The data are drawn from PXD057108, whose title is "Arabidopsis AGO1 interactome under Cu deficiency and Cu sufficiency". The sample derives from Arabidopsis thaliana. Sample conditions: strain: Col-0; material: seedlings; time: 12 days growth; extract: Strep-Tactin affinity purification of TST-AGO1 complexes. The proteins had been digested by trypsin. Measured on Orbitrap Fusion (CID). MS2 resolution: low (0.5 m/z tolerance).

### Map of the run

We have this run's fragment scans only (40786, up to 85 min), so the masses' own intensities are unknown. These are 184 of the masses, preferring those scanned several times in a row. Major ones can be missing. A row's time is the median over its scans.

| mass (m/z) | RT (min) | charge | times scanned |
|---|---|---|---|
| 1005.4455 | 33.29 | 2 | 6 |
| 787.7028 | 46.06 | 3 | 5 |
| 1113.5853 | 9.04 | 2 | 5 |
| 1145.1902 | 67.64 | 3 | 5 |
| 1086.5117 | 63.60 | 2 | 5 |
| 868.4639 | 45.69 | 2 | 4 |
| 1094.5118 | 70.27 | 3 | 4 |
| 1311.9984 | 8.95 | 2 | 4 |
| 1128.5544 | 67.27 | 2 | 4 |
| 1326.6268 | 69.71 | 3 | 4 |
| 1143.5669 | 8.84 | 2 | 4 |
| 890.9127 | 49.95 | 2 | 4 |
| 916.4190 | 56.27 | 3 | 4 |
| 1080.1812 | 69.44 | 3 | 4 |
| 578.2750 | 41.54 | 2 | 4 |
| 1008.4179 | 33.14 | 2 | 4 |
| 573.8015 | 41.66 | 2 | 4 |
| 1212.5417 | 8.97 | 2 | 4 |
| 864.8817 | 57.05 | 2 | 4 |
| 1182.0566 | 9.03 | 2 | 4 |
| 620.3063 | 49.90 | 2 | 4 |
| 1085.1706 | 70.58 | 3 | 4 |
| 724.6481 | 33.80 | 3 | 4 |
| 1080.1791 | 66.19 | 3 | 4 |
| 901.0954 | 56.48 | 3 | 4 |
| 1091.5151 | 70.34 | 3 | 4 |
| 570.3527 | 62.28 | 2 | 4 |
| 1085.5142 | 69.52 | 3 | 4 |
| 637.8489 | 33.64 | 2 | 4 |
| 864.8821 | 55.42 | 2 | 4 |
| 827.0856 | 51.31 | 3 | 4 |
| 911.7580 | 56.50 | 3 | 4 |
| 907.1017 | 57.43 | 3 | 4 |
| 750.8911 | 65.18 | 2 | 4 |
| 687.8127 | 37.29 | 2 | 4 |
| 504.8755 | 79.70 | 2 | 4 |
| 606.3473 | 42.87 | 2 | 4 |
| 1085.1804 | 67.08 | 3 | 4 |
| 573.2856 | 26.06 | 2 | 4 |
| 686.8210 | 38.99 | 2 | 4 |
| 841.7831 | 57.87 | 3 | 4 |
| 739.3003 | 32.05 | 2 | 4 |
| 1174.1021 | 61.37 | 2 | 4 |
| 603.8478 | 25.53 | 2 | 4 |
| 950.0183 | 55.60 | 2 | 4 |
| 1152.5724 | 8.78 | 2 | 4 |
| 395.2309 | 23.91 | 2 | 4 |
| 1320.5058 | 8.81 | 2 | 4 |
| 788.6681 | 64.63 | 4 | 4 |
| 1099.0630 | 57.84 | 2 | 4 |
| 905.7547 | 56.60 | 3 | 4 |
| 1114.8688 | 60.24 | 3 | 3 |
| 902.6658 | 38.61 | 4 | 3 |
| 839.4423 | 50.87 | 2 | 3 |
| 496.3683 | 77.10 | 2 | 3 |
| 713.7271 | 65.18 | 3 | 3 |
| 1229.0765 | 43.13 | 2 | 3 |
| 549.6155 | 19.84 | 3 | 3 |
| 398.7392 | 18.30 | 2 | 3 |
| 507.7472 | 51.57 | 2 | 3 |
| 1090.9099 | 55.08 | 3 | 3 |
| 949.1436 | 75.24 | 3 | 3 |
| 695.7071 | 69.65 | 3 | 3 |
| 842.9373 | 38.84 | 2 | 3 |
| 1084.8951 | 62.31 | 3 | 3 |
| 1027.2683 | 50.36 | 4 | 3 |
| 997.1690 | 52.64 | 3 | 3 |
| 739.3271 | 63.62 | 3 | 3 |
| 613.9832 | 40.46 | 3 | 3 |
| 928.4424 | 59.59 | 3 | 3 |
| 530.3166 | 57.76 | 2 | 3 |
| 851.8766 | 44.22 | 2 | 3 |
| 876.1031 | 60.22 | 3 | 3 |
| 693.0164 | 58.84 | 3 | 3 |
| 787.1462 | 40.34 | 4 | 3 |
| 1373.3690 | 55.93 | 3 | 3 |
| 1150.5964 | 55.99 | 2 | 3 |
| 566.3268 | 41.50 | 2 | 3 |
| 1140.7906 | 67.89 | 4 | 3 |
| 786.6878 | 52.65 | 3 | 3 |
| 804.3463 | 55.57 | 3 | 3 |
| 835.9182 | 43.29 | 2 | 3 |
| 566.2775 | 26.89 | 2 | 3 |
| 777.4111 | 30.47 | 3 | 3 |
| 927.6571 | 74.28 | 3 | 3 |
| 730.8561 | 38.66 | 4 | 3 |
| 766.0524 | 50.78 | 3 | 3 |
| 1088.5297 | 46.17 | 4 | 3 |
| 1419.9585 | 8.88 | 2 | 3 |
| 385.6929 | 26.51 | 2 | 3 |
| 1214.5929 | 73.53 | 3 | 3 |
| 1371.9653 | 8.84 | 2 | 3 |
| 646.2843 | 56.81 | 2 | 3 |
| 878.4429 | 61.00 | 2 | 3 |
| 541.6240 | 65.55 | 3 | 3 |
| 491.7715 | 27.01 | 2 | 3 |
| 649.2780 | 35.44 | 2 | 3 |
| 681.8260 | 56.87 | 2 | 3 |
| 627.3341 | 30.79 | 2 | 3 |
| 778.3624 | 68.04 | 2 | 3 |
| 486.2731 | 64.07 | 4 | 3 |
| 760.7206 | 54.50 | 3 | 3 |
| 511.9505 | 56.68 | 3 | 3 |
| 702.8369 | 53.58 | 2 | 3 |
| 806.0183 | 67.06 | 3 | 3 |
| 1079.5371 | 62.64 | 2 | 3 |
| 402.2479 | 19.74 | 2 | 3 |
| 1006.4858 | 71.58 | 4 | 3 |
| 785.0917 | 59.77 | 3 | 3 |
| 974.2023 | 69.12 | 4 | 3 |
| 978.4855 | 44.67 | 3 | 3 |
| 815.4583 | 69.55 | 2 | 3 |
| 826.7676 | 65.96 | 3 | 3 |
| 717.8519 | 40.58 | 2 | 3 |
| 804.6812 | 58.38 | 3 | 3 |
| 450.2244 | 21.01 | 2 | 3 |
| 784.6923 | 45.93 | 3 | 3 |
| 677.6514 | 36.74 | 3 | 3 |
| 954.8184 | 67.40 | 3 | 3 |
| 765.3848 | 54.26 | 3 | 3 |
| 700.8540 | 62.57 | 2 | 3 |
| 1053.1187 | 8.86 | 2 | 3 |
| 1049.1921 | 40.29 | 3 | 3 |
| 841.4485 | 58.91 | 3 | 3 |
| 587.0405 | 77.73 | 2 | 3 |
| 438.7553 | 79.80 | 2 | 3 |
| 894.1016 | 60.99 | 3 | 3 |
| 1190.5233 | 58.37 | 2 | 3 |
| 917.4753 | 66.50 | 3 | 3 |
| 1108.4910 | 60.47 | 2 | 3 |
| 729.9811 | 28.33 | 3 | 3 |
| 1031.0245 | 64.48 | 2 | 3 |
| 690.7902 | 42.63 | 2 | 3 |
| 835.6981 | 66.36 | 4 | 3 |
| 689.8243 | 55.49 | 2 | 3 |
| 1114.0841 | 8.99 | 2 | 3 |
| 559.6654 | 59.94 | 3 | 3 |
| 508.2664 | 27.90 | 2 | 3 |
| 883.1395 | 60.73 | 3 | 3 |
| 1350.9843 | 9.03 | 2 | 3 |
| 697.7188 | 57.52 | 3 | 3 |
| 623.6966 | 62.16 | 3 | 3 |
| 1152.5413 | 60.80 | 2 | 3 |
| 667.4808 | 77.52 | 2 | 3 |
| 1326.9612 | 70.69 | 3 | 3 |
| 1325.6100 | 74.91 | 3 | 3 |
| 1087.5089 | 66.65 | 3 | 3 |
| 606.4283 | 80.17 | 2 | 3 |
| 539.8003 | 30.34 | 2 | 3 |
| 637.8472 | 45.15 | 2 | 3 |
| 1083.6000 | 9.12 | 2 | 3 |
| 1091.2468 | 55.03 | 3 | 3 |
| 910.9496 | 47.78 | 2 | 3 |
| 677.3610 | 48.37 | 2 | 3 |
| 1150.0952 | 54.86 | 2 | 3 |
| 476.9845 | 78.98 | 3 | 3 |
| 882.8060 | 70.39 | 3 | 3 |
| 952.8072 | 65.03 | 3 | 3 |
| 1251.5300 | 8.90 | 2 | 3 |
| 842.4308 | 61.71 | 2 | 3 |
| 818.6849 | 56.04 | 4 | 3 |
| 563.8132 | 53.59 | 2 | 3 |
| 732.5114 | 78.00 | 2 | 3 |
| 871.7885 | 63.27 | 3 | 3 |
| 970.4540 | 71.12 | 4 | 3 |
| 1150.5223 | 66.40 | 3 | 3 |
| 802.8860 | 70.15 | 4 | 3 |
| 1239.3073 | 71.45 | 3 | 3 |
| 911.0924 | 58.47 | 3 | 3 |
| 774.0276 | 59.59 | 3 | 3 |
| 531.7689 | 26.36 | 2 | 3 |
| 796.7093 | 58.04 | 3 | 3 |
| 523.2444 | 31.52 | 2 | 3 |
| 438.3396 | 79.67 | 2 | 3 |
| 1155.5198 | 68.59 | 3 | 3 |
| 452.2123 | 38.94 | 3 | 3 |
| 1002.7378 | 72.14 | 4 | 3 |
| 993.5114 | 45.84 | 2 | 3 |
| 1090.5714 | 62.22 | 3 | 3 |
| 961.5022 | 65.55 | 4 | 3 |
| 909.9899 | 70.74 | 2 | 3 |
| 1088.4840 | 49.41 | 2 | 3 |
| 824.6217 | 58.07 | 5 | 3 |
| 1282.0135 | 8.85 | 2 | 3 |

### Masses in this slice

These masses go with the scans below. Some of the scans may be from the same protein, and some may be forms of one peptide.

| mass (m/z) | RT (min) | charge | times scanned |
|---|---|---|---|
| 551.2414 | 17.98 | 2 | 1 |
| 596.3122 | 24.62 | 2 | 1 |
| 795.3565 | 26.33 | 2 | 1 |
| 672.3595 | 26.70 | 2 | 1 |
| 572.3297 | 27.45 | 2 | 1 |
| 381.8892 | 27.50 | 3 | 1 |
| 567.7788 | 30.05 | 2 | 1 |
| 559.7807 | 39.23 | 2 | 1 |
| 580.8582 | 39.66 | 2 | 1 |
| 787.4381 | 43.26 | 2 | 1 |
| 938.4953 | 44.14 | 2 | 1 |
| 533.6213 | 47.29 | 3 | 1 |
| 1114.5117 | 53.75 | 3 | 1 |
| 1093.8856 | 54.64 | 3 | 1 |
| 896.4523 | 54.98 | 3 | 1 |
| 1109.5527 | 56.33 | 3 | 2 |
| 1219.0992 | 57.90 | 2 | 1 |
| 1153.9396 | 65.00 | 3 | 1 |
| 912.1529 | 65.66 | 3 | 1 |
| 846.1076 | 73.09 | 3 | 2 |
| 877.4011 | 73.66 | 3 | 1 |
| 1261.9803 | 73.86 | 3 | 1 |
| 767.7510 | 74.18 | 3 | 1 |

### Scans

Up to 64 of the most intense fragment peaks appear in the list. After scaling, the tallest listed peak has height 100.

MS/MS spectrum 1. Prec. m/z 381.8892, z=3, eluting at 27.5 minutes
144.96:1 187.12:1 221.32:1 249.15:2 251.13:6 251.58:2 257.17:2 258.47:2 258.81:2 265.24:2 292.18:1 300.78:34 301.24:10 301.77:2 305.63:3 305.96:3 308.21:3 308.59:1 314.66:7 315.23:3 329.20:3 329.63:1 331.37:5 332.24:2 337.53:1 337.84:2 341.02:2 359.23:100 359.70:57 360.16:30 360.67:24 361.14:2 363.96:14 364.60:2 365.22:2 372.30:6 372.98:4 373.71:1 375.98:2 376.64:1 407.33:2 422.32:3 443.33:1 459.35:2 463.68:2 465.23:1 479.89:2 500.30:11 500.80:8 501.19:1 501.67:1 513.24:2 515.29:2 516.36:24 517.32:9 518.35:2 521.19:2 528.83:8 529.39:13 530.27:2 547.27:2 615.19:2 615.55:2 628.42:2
Ion assignments: 331.37: y3, 459.35: y4, 516.36: y5, 308.21: y6++, 500.30: y9++, 528.83: y10++, 529.39: b5, 628.42: b6, 314.66: b6++, 407.33: b8++, 517.32: y5 iso1, 530.27: b5 iso1
ID: SGDRLVGQIAK
Estimated probability: 99%

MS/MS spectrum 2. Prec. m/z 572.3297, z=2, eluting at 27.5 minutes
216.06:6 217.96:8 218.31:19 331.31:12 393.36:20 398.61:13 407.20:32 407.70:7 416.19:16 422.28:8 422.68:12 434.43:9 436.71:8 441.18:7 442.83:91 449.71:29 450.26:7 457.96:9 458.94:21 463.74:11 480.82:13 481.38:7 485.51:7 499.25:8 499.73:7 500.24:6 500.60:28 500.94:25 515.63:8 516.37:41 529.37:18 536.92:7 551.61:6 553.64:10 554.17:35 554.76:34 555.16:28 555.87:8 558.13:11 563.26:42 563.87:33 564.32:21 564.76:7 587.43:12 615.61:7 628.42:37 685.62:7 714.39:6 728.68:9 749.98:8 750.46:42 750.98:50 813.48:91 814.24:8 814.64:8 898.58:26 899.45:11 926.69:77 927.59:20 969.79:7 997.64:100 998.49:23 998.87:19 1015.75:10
The same neutral mass as scan 1, in a different charge state and at about the same time. Recurring here: scan 1's b5, b6, b8++, y3, y5 and y9++.
Ion assignments: 218.31: y2, 331.31: y3, 516.37: y5, 728.68: y7, 442.83: y8++, 500.60: y9++, 416.19: b4, 529.37: b5, 628.42: b6, 685.62: b7, 813.48: b8, 407.20: b8++, 926.69: b9, 997.64: b10, 898.58: a9, 499.25: y5-NH3 or b10++, 563.26: precursor-H2O++, 927.59: b9 iso1, 998.49: b10 iso1
ID: SGDRLVGQIAK
Estimated probability: 99%

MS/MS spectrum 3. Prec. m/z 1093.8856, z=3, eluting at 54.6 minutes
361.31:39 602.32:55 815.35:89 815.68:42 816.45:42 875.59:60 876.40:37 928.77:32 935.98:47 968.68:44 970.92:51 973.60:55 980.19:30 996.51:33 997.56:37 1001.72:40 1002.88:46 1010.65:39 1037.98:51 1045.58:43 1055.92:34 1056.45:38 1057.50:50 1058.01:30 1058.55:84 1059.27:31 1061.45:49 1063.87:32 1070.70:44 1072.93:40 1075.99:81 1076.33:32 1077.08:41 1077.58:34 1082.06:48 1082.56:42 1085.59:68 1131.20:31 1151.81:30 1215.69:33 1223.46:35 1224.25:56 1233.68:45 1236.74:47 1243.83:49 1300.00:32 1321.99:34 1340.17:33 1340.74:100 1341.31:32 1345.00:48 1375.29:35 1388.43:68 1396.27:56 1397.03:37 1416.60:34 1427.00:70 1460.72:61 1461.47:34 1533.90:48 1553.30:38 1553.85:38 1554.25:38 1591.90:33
Ion assignments: 361.31: y3, 602.32: y5, 815.35: y7, 928.77: y8, 1057.50: y9, 1243.83: y11, 1061.45: y20++, 968.68: b19++, 1396.27: b27++, 1460.72: b28++, 1553.30: b30++
ID: NTTLPTSKSEVFSTAADGQTSVEINVLQGER
Estimated probability: 90%

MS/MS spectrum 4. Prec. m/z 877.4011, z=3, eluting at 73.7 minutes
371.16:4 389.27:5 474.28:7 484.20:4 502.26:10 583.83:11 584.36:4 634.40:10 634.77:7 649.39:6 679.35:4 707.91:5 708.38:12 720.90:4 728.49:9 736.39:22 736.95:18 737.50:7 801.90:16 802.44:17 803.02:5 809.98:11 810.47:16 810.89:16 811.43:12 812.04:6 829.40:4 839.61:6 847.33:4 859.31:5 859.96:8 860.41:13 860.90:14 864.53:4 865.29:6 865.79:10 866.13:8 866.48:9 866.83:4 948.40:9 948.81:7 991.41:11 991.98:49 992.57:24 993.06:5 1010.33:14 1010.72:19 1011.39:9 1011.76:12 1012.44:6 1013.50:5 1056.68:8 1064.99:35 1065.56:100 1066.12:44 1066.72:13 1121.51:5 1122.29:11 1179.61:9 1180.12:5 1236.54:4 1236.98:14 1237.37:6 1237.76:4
Ion assignments: 679.35: y7, 1010.72: y10, 634.40: y12++, 707.91: y13++, 809.98: y15++, 948.40: y17++, 991.41: y18++, 1064.99: y19++, 1121.51: y20++, 1236.98: y22++, 389.27: b4, 502.26: b5, 649.39: b6, 865.29: b8, 810.89: b14++, 992.57: y10-H2O, 371.16: b4-H2O, 484.20: b5-H2O, 847.33: b8-H2O, 474.28: a5, 736.39: b7 or y14++
ID: SADDIFSEFFGFTRPSFGTGSDSR
Estimated probability: 99%

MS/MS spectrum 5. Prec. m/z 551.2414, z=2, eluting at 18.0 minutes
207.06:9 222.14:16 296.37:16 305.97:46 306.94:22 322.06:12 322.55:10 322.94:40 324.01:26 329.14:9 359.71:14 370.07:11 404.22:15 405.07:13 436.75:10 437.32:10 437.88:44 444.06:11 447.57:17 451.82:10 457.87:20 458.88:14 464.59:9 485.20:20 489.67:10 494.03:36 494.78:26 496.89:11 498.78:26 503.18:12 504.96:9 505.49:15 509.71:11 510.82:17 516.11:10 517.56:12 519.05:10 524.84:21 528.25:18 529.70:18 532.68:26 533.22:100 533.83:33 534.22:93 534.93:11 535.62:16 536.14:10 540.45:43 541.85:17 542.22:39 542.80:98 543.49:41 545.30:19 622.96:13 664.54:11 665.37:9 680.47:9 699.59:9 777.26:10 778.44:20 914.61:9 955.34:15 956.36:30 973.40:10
Ion assignments: 404.22: y3, 778.44: y6, 437.88: b3, 955.34: b7, 305.97: b2-H2O, 542.22: precursor-H2O++
ID: C(cam)YNEMKEK
Estimated probability: 98%

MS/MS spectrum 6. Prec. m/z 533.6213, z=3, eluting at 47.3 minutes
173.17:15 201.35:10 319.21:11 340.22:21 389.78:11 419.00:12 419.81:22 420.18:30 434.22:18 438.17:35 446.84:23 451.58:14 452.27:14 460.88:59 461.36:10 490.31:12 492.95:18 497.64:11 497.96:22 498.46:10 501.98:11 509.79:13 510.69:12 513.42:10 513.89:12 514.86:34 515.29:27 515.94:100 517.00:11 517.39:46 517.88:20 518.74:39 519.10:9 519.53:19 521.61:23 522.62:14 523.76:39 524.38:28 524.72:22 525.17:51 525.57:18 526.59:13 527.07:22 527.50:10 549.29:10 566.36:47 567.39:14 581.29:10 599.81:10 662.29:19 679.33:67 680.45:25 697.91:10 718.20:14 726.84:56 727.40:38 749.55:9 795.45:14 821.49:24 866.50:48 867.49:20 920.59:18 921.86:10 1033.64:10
Ion assignments: 438.17: y3, 566.36: y4, 679.33: y5, 340.22: y5++, 389.78: y6++, 821.49: b7, 920.59: b8, 460.88: b8++, 1033.64: b9, 517.39: b9++, 581.29: b10++, 726.84: b12++, 420.18: y3-H2O, 549.29: y4-NH3 or a5, 662.29: y11++ or y5-NH3, 567.39: y4 iso1, 680.45: y5 iso1
ID: KFSTIDEVLQYQK
Estimated probability: 99%

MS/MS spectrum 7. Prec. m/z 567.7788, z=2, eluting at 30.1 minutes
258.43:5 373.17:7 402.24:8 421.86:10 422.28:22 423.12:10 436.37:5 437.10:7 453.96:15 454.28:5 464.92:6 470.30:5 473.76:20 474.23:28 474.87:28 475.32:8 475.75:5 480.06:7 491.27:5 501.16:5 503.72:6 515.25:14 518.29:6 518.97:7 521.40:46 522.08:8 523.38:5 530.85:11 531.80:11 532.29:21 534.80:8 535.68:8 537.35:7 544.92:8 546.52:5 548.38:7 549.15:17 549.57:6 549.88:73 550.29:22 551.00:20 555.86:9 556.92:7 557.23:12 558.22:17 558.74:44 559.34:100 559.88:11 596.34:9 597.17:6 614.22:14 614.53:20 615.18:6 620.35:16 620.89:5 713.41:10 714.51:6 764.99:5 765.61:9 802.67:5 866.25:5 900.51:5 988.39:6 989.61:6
Ion assignments: 422.28: y3, 521.40: y4, 620.35: y5, 402.24: b4, 515.25: b5, 614.22: b6, 713.41: b7, 988.39: b9, 596.34: b6-H2O, 558.74: precursor-H2O++, 714.51: b7 iso1
ID: DGNDLVVM(ox)QK
Estimated probability: 99%

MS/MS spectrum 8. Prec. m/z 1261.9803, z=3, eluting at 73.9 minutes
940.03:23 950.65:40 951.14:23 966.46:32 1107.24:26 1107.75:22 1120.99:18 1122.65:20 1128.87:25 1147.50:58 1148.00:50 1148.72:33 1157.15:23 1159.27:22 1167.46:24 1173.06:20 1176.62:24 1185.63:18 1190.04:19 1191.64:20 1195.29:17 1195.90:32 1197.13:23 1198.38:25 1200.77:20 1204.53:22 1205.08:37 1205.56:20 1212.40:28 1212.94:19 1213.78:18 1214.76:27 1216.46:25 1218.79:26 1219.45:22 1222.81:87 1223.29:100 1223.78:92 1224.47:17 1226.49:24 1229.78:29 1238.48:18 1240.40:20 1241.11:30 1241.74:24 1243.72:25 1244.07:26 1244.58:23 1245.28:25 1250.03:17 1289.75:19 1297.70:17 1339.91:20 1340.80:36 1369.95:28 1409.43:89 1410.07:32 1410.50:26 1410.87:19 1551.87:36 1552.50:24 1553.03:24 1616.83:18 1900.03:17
Ion assignments: 1147.50: y10, 1900.03: y17, 950.65: y17++, 1222.81: y23++, 1409.43: y26++, 940.03: y26+++, 1551.87: y29++, 1205.08: y35+++, 966.46: b11, 1176.62: b13
ID: IGGGPLGEGLDPLYPGGAFDPLNLAEDPEAFSELKVK picked at isotope +1
Estimated probability: 55%
Not ruled out: something else, 45%

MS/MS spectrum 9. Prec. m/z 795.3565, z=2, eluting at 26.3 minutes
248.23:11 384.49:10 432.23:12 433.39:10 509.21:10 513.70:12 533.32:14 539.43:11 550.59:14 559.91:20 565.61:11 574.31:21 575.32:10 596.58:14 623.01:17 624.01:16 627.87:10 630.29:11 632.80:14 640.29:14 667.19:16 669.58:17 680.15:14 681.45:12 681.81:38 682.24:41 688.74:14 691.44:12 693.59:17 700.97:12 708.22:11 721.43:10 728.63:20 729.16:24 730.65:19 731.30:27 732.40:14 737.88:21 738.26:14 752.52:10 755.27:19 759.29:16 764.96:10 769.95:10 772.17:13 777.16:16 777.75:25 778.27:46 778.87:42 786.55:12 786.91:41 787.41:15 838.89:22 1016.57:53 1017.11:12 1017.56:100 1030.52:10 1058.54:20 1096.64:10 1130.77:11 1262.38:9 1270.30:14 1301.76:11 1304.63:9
Ion assignments: 1016.57: y10, 574.31: b5, 1058.54: b11, 786.55: precursor-H2O++, 575.32: b5 iso1
ID: LTNMNPGGDASNQDR
Estimated probability: 90%

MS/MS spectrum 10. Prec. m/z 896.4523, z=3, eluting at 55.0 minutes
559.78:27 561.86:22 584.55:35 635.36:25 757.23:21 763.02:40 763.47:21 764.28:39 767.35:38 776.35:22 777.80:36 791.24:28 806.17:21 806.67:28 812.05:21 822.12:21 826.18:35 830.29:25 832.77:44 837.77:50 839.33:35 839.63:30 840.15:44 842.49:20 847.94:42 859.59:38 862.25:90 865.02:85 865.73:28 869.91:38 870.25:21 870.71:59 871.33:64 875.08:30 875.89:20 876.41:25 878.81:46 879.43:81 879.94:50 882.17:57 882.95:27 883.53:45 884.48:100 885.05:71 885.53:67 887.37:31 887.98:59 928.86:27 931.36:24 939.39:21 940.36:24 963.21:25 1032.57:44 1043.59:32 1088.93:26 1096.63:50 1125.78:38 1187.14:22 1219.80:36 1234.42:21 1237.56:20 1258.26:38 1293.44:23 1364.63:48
Ion assignments: nothing assigned
ID: no reliable match

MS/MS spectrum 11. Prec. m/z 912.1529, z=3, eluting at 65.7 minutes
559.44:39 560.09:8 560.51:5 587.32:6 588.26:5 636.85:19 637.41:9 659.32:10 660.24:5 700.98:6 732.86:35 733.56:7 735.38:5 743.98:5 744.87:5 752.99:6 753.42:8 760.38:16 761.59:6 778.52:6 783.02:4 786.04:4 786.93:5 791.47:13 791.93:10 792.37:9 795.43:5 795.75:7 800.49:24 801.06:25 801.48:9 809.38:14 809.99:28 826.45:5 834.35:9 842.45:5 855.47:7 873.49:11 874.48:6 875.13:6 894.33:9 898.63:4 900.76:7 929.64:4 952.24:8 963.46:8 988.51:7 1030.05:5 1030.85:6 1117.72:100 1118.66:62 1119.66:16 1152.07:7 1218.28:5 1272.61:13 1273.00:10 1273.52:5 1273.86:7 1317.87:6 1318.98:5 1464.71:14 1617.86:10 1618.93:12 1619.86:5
Ion assignments: 659.32: y7, 760.38: y8, 873.49: y9, 1117.72: y11, 559.44: y11++, 842.45: b8, 752.99: b14++, 1617.86: b15, 809.38: b15++, 855.47: y9-H2O, 743.98: b14-H2O++, 800.49: b15-H2O++, 660.24: y7 iso1, 874.48: y9 iso1, 1118.66: y11 iso1, 1618.93: b15 iso1
ID: AKIELSSLTQTNMSLPFITATADGPK
Estimated probability: 90%

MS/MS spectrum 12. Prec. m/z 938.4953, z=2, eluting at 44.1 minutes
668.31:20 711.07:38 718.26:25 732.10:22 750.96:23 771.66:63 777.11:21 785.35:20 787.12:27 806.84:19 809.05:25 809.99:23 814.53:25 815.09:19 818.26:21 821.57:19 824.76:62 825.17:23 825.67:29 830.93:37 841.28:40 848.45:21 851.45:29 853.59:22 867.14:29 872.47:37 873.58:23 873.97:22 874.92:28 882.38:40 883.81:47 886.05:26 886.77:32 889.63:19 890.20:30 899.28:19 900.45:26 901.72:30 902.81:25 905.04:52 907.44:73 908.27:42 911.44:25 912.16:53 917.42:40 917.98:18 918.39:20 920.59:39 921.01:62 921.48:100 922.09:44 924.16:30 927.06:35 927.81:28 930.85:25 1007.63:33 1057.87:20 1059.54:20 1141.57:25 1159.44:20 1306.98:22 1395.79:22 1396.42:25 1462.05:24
Ion assignments: 1059.54: y9, 809.05: b15++ or y15-H2O++
ID: LQQMSAASQPFRDVGLK
Estimated probability: 90%

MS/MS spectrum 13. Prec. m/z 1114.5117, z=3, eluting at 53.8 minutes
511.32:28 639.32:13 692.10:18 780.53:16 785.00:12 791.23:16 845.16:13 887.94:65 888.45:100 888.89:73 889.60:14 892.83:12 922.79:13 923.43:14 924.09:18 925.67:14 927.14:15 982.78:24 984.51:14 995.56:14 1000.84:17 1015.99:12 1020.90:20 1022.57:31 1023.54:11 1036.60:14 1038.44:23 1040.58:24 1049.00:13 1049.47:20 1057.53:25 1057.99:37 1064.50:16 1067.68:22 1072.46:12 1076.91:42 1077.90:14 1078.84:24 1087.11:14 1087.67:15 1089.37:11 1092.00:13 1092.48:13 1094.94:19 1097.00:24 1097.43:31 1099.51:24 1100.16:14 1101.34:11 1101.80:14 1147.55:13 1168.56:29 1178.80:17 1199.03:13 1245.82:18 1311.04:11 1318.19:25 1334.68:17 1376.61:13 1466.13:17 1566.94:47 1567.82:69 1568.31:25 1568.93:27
Ion assignments: 511.32: y11++, 791.23: y18++, 887.94: y20++, 923.43: y21++, 1101.80: y24++, 1567.82: b14, 1022.57: b20++
ID: AIYEQYGEEGLNQ(deam)APPPGAGGGYPGGSDAGASFR
Estimated probability: 15%
Not ruled out: AIYEQYGEEGLN(deam)QAPPPGAGGGYPGGSDAGASFR, 10%; AIYEQ(deam)YGEEGLNQAPPPGAGGGYPGGSDAGASFR, 5%; something else, 70%
The peaks do not settle the modification site.

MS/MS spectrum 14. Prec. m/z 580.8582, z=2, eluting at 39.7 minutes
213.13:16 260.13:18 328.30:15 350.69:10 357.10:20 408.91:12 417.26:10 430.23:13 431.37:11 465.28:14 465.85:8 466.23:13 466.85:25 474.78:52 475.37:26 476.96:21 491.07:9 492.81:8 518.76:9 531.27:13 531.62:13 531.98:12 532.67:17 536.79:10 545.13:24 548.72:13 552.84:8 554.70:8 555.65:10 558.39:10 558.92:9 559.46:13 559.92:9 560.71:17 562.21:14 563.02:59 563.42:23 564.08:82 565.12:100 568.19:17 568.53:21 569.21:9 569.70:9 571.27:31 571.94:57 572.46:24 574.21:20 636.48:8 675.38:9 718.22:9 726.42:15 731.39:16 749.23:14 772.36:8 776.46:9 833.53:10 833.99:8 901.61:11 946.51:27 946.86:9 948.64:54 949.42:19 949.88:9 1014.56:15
Ion assignments: 260.13: y2, 430.23: y4, 833.53: y7, 417.26: y7++, 948.64: y8, 474.78: y8++, 531.27: y9++, 213.13: b2, 328.30: b3, 731.39: b6, 901.61: b8, 1014.56: b9, 571.94: precursor-H2O++
ID: VLDQKFGIIK
Estimated probability: 80%
Not ruled out: something else, 20%

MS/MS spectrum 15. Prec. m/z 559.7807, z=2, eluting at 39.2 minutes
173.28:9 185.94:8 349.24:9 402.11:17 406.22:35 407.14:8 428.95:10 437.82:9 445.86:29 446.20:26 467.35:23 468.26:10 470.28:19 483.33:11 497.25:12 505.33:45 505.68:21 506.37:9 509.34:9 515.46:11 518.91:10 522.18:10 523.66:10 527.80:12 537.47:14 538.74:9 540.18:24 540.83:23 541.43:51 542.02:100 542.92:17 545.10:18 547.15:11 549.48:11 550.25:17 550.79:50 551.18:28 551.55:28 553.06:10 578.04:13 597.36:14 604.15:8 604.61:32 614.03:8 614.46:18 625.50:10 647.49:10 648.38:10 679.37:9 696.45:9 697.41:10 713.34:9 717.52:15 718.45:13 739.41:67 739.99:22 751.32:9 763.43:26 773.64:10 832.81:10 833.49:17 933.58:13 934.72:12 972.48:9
Relative to scan 7, the neutral mass is about 16.00 Da lighter. The peaks in common include that scan's b4, b5, b6 and b7. Shifted by that mass: scan 7's b9 to 972.48, y3 to 406.22, y4 to 505.33, y5 to 604.61.
Ion assignments: 406.22: y3, 505.33: y4, 604.61: y5, 717.52: y6, 173.28: b2, 402.11: b4, 515.46: b5, 614.46: b6, 713.34: b7, 972.48: b9, 497.25: b5-H2O, 597.36: b6-NH3, 696.45: b7-NH3, 550.79: precursor-H2O++, 407.14: y3 iso1
ID: DGNDLVVMQK
Estimated probability: 99%

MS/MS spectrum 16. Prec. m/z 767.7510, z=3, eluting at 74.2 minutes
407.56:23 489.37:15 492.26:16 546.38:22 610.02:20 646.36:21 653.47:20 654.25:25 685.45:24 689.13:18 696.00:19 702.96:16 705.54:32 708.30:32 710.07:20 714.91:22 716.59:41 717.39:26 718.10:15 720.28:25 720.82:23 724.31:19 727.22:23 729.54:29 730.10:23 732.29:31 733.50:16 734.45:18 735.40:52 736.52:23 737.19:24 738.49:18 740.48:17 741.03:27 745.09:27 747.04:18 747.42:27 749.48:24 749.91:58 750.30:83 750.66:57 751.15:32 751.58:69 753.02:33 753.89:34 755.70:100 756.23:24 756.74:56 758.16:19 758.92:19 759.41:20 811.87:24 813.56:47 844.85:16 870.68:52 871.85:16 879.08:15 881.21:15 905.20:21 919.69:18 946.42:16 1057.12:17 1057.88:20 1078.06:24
Ion assignments: 546.38: y5, 813.56: y8, 407.56: y8++, 870.68: y9, 685.45: y14++, 489.37: b4, 745.09: b14++, 716.59: y7 or b13++, 871.85: y9 iso1
ID: DFLLDLQSGTLDLGPAVTALNK
Estimated probability: 90%

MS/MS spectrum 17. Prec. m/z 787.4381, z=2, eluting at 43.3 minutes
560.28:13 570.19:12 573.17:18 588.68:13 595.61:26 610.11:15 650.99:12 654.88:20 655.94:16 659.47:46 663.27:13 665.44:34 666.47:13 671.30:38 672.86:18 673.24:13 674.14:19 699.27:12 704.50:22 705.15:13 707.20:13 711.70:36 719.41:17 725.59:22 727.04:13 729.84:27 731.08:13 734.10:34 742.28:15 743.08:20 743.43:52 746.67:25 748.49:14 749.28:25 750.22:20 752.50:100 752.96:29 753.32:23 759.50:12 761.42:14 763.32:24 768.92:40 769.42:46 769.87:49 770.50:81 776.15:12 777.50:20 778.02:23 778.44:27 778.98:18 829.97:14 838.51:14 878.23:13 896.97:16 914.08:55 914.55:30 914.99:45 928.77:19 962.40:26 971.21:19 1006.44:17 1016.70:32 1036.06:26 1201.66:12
Ion assignments: 659.47: y6, 1016.70: y9, 1201.66: y11, 665.44: y13++, 671.30: b7, 778.44: precursor-H2O++
ID: LMGAGKIDEATQLVK
Estimated probability: 99%

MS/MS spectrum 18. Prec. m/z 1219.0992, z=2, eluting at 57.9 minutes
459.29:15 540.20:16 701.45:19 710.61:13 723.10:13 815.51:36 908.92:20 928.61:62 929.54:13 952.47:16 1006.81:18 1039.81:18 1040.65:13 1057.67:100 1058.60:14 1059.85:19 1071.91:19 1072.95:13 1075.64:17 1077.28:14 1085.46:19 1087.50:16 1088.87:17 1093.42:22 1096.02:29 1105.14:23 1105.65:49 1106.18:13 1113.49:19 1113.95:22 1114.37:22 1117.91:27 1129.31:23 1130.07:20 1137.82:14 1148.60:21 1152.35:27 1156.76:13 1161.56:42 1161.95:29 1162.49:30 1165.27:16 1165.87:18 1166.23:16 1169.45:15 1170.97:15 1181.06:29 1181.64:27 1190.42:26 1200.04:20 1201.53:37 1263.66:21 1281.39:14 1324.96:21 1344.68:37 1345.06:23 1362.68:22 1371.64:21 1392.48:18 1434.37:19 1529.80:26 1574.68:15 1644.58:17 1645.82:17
Against scan 3, the neutral mass is about 842.45 Da lighter. Recurring here: that scan's y7, y8 and y9.
Ion assignments: 701.45: y6, 815.51: y7, 928.61: y8, 1057.67: y9, 1156.76: y10, 1344.68: y12, 1529.80: y14, 1093.42: b11, 1075.64: b11-H2O, 1263.66: b13-H2O, 1362.68: b14-H2O, 929.54: y8 iso1, 1058.60: y9 iso1
ID: SEVFSTAADGQTSVEINVLQGER
Estimated probability: 90%

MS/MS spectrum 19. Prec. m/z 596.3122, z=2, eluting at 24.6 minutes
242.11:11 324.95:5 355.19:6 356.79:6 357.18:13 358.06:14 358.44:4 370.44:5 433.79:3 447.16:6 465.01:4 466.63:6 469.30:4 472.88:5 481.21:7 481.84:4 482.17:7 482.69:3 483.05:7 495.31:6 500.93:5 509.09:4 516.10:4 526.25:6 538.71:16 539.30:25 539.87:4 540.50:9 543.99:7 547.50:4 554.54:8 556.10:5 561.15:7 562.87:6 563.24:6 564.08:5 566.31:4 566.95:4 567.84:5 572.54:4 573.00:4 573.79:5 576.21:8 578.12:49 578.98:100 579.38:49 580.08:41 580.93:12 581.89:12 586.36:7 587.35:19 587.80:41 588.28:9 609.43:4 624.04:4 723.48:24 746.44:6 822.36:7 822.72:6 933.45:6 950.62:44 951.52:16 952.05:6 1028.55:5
Ion assignments: 609.43: y5, 723.48: y6, 822.36: y7, 950.62: y8, 242.11: b2, 370.44: b3, 469.30: b4, 746.44: b6, 933.45: y8-NH3, 566.31: b5-NH3, 1028.55: b9-NH3, 587.80: precursor-H2O++, 951.52: y8 iso1
ID: LQQVNYNQGK
Estimated probability: 99%

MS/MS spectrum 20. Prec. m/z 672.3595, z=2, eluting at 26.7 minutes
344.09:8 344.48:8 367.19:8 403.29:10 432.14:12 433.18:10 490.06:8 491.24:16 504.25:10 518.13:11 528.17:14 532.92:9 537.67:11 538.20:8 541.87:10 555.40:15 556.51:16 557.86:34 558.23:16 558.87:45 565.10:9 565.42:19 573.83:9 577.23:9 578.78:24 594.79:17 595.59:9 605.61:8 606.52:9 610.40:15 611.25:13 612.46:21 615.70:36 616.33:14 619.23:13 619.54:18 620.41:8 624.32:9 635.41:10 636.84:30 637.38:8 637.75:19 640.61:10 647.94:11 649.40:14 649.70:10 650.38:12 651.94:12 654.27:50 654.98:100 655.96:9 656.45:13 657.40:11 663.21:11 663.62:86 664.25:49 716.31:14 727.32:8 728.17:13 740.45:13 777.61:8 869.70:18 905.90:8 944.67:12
Ion assignments: 555.40: y4, 612.46: y5, 740.45: y6, 869.70: y7, 538.20: y4-NH3, 663.62: precursor-H2O++
ID: ITFLEKGNEHR
Estimated probability: 99%

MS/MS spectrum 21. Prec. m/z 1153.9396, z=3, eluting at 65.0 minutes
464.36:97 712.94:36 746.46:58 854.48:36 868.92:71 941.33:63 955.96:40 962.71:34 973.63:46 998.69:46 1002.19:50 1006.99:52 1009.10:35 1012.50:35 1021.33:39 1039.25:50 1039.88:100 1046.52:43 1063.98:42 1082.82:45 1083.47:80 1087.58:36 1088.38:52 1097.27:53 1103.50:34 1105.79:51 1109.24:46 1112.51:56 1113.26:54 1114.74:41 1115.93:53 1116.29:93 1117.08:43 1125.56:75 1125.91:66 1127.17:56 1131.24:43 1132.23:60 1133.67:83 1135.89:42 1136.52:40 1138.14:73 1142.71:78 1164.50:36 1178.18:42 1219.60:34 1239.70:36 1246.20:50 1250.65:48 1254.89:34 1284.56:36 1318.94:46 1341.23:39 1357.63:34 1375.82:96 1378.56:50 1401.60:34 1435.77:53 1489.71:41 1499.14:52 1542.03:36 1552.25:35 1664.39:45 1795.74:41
Ion assignments: 464.36: y4, 1136.52: y10, 1250.65: y11, 1378.56: y12, 941.33: b17++, 1284.56: b23++, 1357.63: b24++
ID: LKQGLGISPIVQQNQEFSIQNEDFPALPGYK picked at isotope +1
Estimated probability: 55%
Not ruled out: LKQGLGISPIVQQNQ(deam)EFSIQNEDFPALPGYK, 5%; LKQ(deam)GLGISPIVQQNQEFSIQNEDFPALPGYK, 5%; LKQGLGISPIVQ(deam)QNQEFSIQNEDFPALPGYK, 5%; something else, 30%

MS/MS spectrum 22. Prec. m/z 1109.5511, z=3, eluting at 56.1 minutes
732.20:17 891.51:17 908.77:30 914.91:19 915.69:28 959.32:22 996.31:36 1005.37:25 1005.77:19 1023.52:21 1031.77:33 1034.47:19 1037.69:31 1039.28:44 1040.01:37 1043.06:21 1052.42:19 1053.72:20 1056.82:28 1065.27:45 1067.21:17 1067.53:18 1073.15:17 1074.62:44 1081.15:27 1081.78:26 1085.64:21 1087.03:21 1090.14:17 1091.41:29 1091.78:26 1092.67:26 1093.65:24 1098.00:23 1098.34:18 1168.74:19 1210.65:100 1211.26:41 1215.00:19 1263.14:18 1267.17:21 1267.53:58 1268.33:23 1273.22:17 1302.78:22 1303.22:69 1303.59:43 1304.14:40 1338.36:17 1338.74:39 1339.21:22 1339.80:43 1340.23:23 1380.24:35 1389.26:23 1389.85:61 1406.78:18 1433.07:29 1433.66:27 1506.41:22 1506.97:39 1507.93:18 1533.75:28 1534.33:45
Ion assignments: 1023.52: y17++, 1067.21: y18++, 1267.53: y22++, 1303.22: y23++, 1338.74: y24++, 1433.07: y26++, 1506.41: y27++, 1037.69: y28+++, 1039.28: b20++, 1533.75: b28++, 1339.80: b25-H2O++, 1389.26: y25++ or b26-H2O++
ID: SEVFSTAADGQTSVEINVLQ(deam)GEREFVRDNK
Estimated probability: 10%
Not ruled out: SEVFSTAADGQTSVEIN(deam)VLQGEREFVRDNK, 10%; SEVFSTAADGQTSVEINVLQGER(cit)EFVRDNK, 5%; something else, 75%
The peaks do not settle the modification site.

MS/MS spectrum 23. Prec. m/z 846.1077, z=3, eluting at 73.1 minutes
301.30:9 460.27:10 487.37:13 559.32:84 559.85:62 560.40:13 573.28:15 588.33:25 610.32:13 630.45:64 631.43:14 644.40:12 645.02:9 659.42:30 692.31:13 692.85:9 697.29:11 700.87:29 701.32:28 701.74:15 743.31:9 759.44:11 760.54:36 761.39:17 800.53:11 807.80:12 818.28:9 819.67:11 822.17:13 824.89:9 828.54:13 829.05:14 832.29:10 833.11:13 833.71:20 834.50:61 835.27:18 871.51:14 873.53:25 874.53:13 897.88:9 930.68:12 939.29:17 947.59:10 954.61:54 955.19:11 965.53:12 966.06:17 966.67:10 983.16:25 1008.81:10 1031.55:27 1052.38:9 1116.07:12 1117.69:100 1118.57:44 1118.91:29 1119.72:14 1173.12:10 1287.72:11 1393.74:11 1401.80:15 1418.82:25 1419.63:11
Ion assignments: 301.30: y3, 487.37: y5, 588.33: y6, 659.42: y7, 760.54: y8, 873.53: y9, 1117.69: y11, 559.32: y11++, 833.11: y16++, 947.59: y18++, 645.02: b12-H2O++, 1401.80: b13-H2O, 930.68: b17-H2O++, 966.06: b18-H2O++, 761.39: y8 iso1, 874.53: y9 iso1, 1118.57: y11 iso1
ID: IELSSLTQTN(deam)MSLPFITATADGPK
Estimated probability: 50%
Not ruled out: IELSSLTQ(deam)TNMSLPFITATADGPK, 20%; IELSSLTQTNMSLPFITATADGPK picked at isotope +1, 15%; something else, 15%

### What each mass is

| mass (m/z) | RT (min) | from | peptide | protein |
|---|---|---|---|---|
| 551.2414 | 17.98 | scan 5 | C(cam)YNEMKEK | At3g13150 |
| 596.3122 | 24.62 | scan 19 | LQQVNYNQGK | TAF4B |
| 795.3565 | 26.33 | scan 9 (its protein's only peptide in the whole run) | LTNMNPGGDASNQDR | Transmembrane protein (Q8GW90) (rests on one peptide) |
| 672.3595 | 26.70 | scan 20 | ITFLEKGNEHR | hypothetical protein (A0A7G2F4B1) |
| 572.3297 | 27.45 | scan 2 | SGDRLVGQIAK | HSP70-6 |
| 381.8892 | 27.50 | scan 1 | SGDRLVGQIAK | HSP70-6 |
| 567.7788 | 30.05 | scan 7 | DGNDLVVM(ox)QK | hypothetical protein (A0A7G2F4B1) |
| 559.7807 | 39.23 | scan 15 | DGNDLVVMQK | hypothetical protein (A0A7G2F4B1) |
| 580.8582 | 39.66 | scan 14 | VLDQKFGIIK (uncertain) | GAPA1 (or a close relative), if the peptide is right |
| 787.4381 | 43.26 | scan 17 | LMGAGKIDEATQLVK | At3g13150 |
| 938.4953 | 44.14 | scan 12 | LQQMSAASQPFRDVGLK | NOT2/NOT3/NOT5 C-terminal domain-containing protein (A0A654EIE3) |
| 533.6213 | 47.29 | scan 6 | KFSTIDEVLQYQK | At3g13150 |
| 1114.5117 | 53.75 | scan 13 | AIYEQYGEEGLNQ(deam)APPPGAGGGYPGGSDAGASFR (only a guess) | hypothetical protein (A0A7G2F4B1), if the peptide is right |
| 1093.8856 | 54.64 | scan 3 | NTTLPTSKSEVFSTAADGQTSVEINVLQGER | HSP70-6 (or a close relative) |
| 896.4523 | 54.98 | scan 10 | unknown | - |
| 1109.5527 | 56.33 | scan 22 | SEVFSTAADGQTSVEINVLQ(deam)GEREFVRDNK (only a guess) | HSP70-6 (or a close relative), if the peptide is right |
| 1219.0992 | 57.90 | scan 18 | SEVFSTAADGQTSVEINVLQGER | HSP70-6 (or a close relative) |
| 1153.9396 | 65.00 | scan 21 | LKQGLGISPIVQQNQEFSIQNEDFPALPGYK picked at isotope +1 (uncertain) | NOT2/NOT3/NOT5 C-terminal domain-containing protein (A0A654EIE3), if the peptide is right |
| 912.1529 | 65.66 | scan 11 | AKIELSSLTQTNMSLPFITATADGPK | HSP70-6 (or a close relative) |
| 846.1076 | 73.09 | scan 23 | IELSSLTQTN(deam)MSLPFITATADGPK (only a guess) | HSP70-6 (or a close relative), if the peptide is right |
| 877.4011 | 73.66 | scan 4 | SADDIFSEFFGFTRPSFGTGSDSR | hypothetical protein (A0A7G2F4B1) |
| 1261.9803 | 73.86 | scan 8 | IGGGPLGEGLDPLYPGGAFDPLNLAEDPEAFSELKVK picked at isotope +1 (uncertain) | LHCB2.4 (or a close relative), if the peptide is right |
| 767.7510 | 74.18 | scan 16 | DFLLDLQSGTLDLGPAVTALNK | SE |

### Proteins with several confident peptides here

- Scans 1, 2, 3, 11 and 18: 4 peptides of Heat shock 70 kDa protein 6, chloroplastic (HSP70-6, Q9STW6). These scans cover residues 121-131, 340-365 and 486-516 of its 718 residues. 3 of the peptides could also come from a close relative. Scans 22 and 23 may belong here too.
- Scans 4, 7, 15 and 20: 3 peptides of hypothetical protein (AT9943_LOCUS18035, A0A7G2F4B1). These scans cover residues 1435-1458, 1546-1556 and 1578-1587 of its 1668 residues. Scan 13 may belong here too.
- Scans 5, 6 and 17: 3 peptides of Pentatricopeptide repeat-containing protein At3g13150 (At3g13150, Q9LK58). These scans cover residues 102-114, 320-327 and 378-392 of its 551 residues.